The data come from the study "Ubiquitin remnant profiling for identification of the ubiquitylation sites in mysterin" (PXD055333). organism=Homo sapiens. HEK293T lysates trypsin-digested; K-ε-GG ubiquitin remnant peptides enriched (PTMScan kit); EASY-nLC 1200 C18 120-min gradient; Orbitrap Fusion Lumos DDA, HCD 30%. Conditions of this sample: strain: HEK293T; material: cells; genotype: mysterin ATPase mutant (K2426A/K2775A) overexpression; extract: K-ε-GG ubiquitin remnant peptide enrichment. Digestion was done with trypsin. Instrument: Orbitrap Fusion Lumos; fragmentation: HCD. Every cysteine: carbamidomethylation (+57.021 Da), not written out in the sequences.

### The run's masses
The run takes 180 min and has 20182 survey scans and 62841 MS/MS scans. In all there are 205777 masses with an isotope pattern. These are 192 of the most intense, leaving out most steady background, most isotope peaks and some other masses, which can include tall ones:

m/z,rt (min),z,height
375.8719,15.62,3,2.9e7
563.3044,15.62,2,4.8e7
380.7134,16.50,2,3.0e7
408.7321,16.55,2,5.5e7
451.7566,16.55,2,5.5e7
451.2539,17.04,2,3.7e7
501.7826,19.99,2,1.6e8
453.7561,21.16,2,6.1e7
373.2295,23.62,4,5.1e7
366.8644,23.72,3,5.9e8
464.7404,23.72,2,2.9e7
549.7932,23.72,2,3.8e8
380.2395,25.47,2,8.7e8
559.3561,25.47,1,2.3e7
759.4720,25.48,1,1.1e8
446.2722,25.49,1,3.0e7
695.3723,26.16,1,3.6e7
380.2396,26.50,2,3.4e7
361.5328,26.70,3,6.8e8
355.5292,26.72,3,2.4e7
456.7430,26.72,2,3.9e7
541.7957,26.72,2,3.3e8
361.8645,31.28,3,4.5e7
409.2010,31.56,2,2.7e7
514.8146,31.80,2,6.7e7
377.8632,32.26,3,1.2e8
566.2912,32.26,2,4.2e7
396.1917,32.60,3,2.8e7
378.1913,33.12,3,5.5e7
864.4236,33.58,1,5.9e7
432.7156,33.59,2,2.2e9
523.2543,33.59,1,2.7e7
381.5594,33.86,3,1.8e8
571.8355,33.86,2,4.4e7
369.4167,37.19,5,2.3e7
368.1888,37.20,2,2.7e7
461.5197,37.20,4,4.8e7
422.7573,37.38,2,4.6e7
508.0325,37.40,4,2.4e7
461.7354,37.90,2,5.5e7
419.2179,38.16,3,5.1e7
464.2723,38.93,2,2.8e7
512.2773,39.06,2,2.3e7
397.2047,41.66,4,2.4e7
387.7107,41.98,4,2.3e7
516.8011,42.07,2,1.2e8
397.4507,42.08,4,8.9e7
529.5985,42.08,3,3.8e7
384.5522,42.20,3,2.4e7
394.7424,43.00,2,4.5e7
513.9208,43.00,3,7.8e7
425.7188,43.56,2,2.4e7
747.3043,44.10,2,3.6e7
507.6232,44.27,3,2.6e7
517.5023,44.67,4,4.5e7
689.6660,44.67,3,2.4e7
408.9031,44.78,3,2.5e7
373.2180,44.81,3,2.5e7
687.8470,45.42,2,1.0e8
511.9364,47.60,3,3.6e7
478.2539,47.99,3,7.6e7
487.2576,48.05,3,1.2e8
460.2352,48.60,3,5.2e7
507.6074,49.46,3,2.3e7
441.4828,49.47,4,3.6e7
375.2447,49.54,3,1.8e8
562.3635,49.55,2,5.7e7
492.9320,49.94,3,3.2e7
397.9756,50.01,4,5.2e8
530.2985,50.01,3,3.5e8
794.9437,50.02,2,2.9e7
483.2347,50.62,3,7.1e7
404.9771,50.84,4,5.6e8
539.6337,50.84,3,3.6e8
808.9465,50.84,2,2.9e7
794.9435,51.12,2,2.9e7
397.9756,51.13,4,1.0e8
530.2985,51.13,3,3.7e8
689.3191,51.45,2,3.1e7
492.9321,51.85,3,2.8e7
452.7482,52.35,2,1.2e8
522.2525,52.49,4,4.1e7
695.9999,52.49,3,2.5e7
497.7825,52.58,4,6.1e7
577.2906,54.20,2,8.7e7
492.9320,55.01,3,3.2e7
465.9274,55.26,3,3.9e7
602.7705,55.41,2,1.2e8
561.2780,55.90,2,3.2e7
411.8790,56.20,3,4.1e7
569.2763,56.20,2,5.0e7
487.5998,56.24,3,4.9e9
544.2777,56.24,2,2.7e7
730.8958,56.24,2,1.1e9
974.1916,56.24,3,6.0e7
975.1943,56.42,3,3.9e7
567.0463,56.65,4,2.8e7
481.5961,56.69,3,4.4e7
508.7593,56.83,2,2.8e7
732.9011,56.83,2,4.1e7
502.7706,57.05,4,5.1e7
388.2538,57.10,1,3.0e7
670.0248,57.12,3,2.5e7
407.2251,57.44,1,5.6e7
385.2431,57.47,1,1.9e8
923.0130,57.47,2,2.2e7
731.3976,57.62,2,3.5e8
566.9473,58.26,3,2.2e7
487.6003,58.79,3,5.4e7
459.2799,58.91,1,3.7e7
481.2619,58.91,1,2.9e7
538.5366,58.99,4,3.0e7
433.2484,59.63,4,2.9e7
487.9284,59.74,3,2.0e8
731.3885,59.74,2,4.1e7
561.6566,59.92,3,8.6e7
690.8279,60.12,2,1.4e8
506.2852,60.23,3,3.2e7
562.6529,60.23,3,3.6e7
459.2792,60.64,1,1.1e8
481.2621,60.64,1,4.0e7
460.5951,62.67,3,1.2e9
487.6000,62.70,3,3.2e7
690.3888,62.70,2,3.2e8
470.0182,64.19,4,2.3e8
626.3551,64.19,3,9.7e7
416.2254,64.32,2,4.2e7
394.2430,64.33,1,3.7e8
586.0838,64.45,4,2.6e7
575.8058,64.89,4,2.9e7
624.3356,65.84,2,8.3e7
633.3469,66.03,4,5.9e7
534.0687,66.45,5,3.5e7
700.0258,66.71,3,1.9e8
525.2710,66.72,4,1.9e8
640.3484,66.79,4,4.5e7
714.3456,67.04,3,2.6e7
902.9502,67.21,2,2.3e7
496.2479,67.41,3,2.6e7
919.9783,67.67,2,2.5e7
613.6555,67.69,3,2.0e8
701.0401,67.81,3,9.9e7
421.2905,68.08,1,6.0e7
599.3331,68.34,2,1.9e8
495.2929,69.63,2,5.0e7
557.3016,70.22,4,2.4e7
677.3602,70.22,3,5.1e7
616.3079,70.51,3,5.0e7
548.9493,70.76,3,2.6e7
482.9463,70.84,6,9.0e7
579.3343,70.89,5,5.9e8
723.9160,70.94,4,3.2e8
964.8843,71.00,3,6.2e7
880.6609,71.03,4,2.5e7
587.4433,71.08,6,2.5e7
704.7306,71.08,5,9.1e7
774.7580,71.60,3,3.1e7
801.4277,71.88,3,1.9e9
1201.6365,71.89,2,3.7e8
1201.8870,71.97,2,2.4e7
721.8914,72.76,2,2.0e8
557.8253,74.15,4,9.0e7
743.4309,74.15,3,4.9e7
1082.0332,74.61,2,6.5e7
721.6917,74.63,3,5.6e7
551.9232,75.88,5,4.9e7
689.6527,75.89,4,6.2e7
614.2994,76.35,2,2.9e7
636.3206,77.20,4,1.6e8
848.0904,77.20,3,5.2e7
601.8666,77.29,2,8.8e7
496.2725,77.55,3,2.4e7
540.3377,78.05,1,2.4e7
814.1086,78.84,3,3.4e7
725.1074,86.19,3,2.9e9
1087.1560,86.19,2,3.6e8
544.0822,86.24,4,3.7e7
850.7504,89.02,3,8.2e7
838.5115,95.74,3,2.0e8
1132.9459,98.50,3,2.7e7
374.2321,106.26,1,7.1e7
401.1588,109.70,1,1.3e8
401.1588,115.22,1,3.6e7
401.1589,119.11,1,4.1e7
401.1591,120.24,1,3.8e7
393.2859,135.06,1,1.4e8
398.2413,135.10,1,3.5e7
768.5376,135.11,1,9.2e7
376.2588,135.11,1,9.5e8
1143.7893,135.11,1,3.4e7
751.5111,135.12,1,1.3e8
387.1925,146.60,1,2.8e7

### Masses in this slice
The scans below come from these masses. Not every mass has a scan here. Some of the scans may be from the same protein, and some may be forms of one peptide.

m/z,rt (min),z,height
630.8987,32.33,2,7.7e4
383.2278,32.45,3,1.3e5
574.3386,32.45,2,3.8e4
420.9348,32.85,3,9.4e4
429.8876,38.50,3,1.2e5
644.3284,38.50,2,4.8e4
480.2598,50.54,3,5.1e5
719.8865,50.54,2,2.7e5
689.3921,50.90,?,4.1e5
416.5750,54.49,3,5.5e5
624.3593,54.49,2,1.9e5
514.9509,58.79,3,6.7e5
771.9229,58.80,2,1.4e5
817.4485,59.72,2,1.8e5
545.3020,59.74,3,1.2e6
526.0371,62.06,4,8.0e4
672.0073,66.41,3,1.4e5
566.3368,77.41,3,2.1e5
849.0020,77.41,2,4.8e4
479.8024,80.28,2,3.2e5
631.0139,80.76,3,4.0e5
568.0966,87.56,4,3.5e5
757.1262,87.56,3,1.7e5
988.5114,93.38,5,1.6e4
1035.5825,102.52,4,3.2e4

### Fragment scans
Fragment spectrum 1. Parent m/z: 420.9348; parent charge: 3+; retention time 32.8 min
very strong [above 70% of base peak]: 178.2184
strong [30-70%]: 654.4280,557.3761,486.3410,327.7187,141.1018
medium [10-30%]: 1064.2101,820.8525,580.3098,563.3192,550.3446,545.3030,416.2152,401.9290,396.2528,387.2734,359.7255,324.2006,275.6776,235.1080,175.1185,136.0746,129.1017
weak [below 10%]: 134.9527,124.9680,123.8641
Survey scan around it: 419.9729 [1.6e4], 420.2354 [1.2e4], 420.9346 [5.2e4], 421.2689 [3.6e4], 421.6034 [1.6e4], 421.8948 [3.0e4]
Assignment: KK(gg)VHPAVVIR
Assignment confidence: 70%
Could also be: K(gg)KVHPAVVIR - 25%
The doubt is over which residue is modified.
From: Large ribosomal subunit protein uL14 (RPL23, P62829)
Fragment ions (top candidate):
  175.1185 y1
  387.2734 y3
  486.3410 y4
  557.3761 y5
  654.4280 y6
  327.7187 y6^2+
  396.2528 y7^2+

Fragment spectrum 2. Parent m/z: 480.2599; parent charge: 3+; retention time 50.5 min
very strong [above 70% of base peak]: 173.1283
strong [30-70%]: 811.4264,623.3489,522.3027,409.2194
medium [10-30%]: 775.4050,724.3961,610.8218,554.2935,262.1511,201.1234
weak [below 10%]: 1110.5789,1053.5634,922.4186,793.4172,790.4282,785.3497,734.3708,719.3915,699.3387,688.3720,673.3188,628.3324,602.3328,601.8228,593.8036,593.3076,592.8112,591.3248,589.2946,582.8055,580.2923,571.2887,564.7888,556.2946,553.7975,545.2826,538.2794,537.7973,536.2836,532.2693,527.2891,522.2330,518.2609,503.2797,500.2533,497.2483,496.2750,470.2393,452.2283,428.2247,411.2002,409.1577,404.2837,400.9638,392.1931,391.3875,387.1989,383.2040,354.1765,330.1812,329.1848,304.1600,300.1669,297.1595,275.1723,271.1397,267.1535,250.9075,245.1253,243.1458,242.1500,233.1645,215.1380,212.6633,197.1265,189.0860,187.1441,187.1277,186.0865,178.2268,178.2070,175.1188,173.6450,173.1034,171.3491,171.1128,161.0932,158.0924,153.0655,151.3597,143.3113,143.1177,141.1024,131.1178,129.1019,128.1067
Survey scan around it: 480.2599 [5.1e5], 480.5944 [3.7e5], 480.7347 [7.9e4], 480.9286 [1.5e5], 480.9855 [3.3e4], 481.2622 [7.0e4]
Assignment: SLQGK(gg)STTLFSR
Assignment confidence: 99%
Could also be: none found
From: ATP-citrate synthase (ACLY, P53396)
Fragment ions:
  175.1188 y1
  262.1511 y2
  409.2194 y3
  522.3027 y4
  623.3489 y5
  724.3961 y6
  811.4264 y7
  1053.5634 y8
  527.2891 y8^2+
  1110.5789 y9
  201.1234 b2
  329.1848 b3
  628.3324 b5
  158.0924 y1-17
  245.1253 y2-17
  392.1931 y3-17
  793.4172 y7-18
  610.8218 y10-18^2+
  173.1283 a2
  161.0932 internal ST-28
  186.0865 internal QG
  187.1441 internal TL-28
  189.0860 internal ST
  197.1265 internal TL-18
  215.1380 internal TL
  242.1500 internal LQ
  300.1669 internal GK(gg)
  387.1989 internal GK(gg)S
  428.2247 internal QGK(gg)
  532.2693 internal K(gg)STT

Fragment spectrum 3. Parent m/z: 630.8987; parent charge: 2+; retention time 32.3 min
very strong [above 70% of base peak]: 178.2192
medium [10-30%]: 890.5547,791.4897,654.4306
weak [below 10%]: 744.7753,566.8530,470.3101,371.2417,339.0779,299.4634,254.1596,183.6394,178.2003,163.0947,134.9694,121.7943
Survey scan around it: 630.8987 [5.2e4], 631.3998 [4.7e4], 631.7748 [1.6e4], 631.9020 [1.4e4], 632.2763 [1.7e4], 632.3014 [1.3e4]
Assignment: KK(gg)VHPAVVIR
Assignment confidence: 70%
Could also be: K(gg)KVHPAVVIR - 20%
The doubt is over which residue is modified.
From: Large ribosomal subunit protein uL14 (RPL23, P62829)
Fragment ions (top candidate):
  654.4306 y6
  791.4897 y7
  890.5547 y8
  566.8530 y9^2+
  371.2417 b2
  470.3101 b3

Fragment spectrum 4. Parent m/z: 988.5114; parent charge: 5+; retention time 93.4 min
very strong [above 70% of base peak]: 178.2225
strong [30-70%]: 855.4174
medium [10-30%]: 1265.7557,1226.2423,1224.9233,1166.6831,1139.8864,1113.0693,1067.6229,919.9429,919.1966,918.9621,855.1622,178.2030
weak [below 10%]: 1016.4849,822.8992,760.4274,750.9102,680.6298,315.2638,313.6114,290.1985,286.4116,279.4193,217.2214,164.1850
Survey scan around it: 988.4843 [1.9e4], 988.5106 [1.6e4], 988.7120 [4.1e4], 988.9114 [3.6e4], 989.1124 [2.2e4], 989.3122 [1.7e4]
Assignment: no confident match

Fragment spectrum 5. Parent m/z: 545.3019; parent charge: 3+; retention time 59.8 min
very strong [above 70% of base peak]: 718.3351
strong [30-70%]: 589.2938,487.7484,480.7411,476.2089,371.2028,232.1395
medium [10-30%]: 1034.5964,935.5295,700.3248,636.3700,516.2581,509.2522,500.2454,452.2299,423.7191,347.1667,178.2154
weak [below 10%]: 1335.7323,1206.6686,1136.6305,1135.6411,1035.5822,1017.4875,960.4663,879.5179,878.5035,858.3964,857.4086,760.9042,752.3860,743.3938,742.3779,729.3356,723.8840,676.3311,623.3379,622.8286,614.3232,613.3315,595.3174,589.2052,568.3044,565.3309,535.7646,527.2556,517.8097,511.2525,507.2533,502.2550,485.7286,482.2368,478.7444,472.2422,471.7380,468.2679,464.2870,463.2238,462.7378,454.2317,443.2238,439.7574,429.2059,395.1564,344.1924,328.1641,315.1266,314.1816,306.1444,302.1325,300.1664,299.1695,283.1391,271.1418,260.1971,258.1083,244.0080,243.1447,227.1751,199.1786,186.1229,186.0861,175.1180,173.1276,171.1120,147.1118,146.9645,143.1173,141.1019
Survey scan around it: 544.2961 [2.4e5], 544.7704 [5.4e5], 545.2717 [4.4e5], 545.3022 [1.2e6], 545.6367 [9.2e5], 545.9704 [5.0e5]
Assignment: LGQEATVGK(gg)ATGFLK
Assignment confidence: 99%
Could also be: none found
From: ATP-citrate synthase (ACLY, P53396)
Fragment ions:
  147.1118 y1
  260.1971 y2
  464.2870 y4
  565.3309 y5
  636.3700 y6
  878.5035 y7
  439.7574 y7^2+
  935.5295 y8
  468.2679 y8^2+
  1034.5964 y9
  517.8097 y9^2+
  1135.6411 y10
  1206.6686 y11
  1335.7323 y12
  760.9042 y14^2+
  171.1120 b2
  299.1695 b3
  614.3232 b12^2+
  723.8840 y13-17^2+
  752.3860 y14-17^2+
  143.1173 a2

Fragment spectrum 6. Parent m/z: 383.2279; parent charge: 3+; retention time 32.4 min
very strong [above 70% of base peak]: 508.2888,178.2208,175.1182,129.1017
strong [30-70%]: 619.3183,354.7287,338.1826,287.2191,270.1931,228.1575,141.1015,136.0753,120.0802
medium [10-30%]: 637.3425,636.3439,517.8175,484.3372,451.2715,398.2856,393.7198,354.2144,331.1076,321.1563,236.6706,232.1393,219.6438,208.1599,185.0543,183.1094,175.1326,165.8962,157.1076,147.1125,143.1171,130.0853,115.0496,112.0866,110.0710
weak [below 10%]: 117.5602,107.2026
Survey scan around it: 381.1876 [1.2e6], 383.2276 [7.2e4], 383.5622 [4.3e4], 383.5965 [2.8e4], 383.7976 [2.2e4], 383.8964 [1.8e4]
Assignment: RLK(gg)QGLYR
Assignment confidence: 98%
Could also be: none found
From: ATP-citrate synthase (ACLY, P53396)
Fragment ions:
  175.1182 y1
  338.1826 y2
  451.2715 y3
  508.2888 y4
  636.3439 y5
  270.1931 b2
  157.1076 y1-18
  321.1563 y2-17
  619.3183 y5-17
  484.3372 a3
  112.0866 imm(R-17)
  136.0753 imm(Y)

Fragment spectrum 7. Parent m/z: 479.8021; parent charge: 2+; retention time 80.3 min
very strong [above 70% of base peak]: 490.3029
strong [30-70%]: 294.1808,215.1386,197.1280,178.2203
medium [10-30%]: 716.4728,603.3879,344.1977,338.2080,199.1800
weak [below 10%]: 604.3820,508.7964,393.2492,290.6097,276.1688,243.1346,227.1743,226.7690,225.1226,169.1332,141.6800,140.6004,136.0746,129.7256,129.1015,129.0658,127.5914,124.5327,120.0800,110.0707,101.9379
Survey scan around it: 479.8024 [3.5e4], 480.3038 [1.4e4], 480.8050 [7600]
Assignment: EILIPVFK
Assignment confidence: 99%
Could also be: none found
From: ATP-citrate synthase (ACLY, P53396)
Fragment ions:
  294.1808 y2
  393.2492 y3
  490.3029 y4
  603.3879 y5
  716.4728 y6
  243.1346 b2
  129.1015 y1-18
  276.1688 y2-18
  225.1226 b2-18
  338.2080 b3-18
  215.1386 a2
  169.1332 internal PV-28
  197.1280 internal PV
  199.1800 internal IL-28
  227.1743 internal IL
  344.1977 internal PVF
  120.0800 imm(F)

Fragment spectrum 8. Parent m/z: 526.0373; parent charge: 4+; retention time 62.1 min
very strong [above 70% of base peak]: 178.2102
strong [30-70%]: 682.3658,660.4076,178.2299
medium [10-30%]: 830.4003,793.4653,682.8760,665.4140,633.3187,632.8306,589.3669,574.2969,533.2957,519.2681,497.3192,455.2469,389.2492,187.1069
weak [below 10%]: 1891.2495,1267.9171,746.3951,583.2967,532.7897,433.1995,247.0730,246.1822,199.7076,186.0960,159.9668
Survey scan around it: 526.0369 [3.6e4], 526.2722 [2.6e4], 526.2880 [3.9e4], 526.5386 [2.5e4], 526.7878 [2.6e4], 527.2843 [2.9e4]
Assignment: LNRLPAAGVGDM(ox)VMATVK(gg)K
Assignment confidence: 60%
Could also be: LNRLPAAGVGDMVM(ox)ATVK(gg)K - 30%
The doubt is over which residue is modified.
From: Large ribosomal subunit protein uL14 (RPL23, P62829)
Fragment ions (top candidate):
  389.2492 y2
  589.3669 y4
  660.4076 y5
  519.2681 y8^2+
  497.3192 b4
  665.4140 b6
  793.4653 b8
  532.7897 b11^2+

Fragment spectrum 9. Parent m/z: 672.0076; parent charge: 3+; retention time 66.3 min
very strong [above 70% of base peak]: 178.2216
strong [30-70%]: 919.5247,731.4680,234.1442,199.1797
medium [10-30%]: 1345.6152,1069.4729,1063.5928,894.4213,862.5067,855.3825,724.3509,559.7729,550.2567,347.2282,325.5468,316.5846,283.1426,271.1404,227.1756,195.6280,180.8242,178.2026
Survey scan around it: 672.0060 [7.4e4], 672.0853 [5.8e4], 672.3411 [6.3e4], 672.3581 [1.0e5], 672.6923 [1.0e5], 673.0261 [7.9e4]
Assignment: IIEAK(gg)YLDVMDAEHRP
Assignment confidence: 90%
Could also be: none found
From: Solute carrier family 4 member 11 (SLC4A11, Q8NBS3)
Fragment ions:
  724.3509 y6
  855.3825 y7
  1069.4729 y9
  1345.6152 y11
  894.4213 y14^2+
  227.1756 b2
  199.1797 a2

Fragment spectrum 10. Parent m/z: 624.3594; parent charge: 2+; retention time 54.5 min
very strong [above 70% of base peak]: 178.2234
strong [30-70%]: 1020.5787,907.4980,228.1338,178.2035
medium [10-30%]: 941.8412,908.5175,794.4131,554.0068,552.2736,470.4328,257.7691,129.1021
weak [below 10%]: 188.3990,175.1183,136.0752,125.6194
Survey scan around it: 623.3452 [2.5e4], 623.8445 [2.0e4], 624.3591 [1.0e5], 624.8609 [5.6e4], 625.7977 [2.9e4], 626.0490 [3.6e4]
Assignment: VQILK(gg)DYVR
Assignment confidence: 99%
Could also be: none found
From: ATP-citrate synthase (ACLY, P53396)
Fragment ions:
  175.1183 y1
  552.2736 y4
  794.4131 y5
  907.4980 y6
  1020.5787 y7
  228.1338 b2
  136.0752 imm(Y)

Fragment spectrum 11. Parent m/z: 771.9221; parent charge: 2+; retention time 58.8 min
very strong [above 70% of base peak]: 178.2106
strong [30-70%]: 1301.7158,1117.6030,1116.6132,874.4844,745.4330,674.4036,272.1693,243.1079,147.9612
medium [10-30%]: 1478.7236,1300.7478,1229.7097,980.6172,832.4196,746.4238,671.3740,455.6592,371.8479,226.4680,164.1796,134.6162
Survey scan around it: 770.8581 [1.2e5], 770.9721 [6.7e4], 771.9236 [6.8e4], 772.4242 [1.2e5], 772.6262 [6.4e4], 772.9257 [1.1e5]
Assignment: NQALK(gg)EAGVFVPR
Assignment confidence: 99%
Could also be: none found
From: ATP-citrate synthase (ACLY, P53396)
Fragment ions:
  272.1693 y2
  674.4036 y6
  745.4330 y7
  874.4844 y8
  1116.6132 y9
  1229.7097 y10
  1300.7478 y11
  243.1079 b2

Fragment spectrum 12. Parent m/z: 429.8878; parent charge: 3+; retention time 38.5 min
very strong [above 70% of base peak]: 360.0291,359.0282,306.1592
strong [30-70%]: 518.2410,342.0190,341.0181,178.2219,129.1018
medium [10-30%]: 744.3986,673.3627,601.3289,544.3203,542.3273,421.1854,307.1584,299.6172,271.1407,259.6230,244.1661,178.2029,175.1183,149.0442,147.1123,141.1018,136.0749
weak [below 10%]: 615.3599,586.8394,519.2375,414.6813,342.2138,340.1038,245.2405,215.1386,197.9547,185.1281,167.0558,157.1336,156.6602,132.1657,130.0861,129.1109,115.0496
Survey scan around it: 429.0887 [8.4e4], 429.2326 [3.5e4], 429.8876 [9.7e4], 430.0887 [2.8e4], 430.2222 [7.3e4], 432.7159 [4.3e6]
Assignment: VK(gg)SINNPDMR
Assignment confidence: 99%
Could also be: none found
From: ATP-citrate synthase (ACLY, P53396)
Fragment ions:
  175.1183 y1
  306.1592 y2
  421.1854 y3
  518.2410 y4
  259.6230 y4^2+
  342.2138 b2
  542.3273 b4

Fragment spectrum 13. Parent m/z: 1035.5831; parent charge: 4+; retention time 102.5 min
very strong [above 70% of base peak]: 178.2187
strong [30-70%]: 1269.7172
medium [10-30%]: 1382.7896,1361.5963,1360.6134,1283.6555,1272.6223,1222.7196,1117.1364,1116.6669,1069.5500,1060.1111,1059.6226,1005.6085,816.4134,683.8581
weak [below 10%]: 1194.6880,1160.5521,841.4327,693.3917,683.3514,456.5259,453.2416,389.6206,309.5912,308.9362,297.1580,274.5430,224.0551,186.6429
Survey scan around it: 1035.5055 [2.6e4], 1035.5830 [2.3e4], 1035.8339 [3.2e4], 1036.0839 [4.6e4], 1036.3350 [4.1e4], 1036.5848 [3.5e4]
Assignment: not identified

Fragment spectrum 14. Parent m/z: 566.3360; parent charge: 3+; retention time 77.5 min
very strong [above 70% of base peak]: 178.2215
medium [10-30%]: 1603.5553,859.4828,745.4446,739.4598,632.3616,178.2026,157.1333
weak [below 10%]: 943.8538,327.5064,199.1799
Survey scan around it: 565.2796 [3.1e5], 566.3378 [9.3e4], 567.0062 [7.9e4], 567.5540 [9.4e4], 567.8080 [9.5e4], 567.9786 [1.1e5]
Assignment: GK(gg)LGLVGVNLTLDGVK
Assignment confidence: 90%
Could also be: none found
From: ATP-citrate synthase (ACLY, P53396)
Fragment ions:
  632.3616 y6
  745.4446 y7
  859.4828 y8
  739.4598 b7

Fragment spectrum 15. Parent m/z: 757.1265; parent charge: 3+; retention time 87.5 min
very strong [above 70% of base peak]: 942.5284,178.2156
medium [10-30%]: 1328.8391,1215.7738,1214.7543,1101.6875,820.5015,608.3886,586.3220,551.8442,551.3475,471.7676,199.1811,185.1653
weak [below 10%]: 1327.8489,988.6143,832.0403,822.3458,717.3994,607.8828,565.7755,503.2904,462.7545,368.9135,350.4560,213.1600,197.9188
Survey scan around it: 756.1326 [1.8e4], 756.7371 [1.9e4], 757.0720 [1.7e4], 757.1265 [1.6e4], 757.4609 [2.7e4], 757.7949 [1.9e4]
Assignment: LLK(gg)THLPLALLPQTLLDQK
Assignment confidence: 90%
Could also be: none found
From: Sulfotransferase 1A1 (SULT1A1, P50225) (or a close relative)
Fragment ions:
  503.2904 y4
  942.5284 y8
  471.7676 y8^2+
  820.5015 b6
  1101.6875 b9
  551.3475 b9^2+
  1214.7543 b10
  607.8828 b10^2+
  1327.8489 b11
  462.7545 y8-18^2+
  199.1811 a2
  551.8442 b9^2+ isotope
  608.3886 b10^2+ isotope

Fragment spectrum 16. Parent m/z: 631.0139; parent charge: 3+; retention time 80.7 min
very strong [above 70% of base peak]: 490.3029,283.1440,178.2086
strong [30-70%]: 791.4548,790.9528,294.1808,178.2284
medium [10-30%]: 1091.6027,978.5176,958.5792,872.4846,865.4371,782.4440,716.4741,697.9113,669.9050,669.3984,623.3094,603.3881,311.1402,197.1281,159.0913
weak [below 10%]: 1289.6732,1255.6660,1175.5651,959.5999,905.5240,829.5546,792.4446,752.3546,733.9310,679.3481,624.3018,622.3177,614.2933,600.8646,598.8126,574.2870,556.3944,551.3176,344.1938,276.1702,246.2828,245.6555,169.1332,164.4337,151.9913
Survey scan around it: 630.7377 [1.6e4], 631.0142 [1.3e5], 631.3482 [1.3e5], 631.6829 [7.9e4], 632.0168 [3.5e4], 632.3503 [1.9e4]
Compared with scan 7, the neutral mass is about 932.43 Da heavier. Shared peaks include that scan's y2, y4, y5 and y6. Shifted by that mass: scan 7's b2 to 1175.5651 (b8 here).
Assignment: FYWGHK(gg)EILIPVFK
Assignment confidence: 99%
Could also be: none found
From: ATP-citrate synthase (ACLY, P53396)
Fragment ions:
  294.1808 y2
  197.1281 y3^2+
  490.3029 y4
  245.6555 y4^2+
  603.3881 y5
  716.4741 y6
  829.5546 y7
  600.8646 y9^2+
  669.3984 y10^2+
  697.9113 y11^2+
  790.9528 y12^2+
  872.4846 y13^2+
  311.1402 b2
  1175.5651 b8
  276.1702 y2-18
  782.4440 y12-17^2+
  283.1440 a2
  623.3094 internal WGHK(gg)
  159.0913 imm(W)
  669.9050 y10^2+ isotope
  791.4548 y12^2+ isotope

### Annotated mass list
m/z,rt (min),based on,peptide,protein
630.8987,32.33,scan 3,KK(gg)VHPAVVIR (site uncertain),RPL23
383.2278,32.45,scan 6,RLK(gg)QGLYR,ACLY
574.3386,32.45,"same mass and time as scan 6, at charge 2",RLK(gg)QGLYR,ACLY
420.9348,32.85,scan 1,KK(gg)VHPAVVIR (site uncertain),RPL23
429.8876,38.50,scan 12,VK(gg)SINNPDMR,ACLY
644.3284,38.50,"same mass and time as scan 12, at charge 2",VK(gg)SINNPDMR,ACLY
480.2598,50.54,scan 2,SLQGK(gg)STTLFSR,ACLY
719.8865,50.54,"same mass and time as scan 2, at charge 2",SLQGK(gg)STTLFSR,ACLY
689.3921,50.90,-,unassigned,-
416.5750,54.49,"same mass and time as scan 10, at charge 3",VQILK(gg)DYVR,ACLY
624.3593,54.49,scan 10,VQILK(gg)DYVR,ACLY
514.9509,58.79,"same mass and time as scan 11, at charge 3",NQALK(gg)EAGVFVPR,ACLY
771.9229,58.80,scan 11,NQALK(gg)EAGVFVPR,ACLY
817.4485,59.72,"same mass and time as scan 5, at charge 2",LGQEATVGK(gg)ATGFLK,ACLY
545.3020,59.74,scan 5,LGQEATVGK(gg)ATGFLK,ACLY
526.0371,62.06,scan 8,LNRLPAAGVGDM(ox)VMATVK(gg)K (site uncertain),RPL23
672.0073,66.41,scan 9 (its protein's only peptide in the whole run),IIEAK(gg)YLDVMDAEHRP,SLC4A11 (rests on one peptide)
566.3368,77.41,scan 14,GK(gg)LGLVGVNLTLDGVK,ACLY
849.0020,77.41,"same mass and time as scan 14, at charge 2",GK(gg)LGLVGVNLTLDGVK,ACLY
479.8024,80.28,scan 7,EILIPVFK,ACLY
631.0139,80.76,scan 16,FYWGHK(gg)EILIPVFK,ACLY
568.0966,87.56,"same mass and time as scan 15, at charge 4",LLK(gg)THLPLALLPQTLLDQK,SULT1A1 (or a close relative)
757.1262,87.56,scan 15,LLK(gg)THLPLALLPQTLLDQK,SULT1A1 (or a close relative)
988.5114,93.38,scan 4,unassigned,-
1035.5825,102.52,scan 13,unassigned,-

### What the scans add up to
- Scans 1, 3 and 8: 2 peptides of Large ribosomal subunit protein uL14 (RPL23, P62829). These scans cover residues 49-67 and 74-83 of its 140 residues.
- Scans 2, 5, 6, 7, 10, 11, 12, 14 and 16: 9 peptides of ATP-citrate synthase (ACLY, P53396). These scans cover residues 67-82, 89-103, 484-495, 541-554, 776-788, 977-995 and 1078-1085 of its 1101 residues.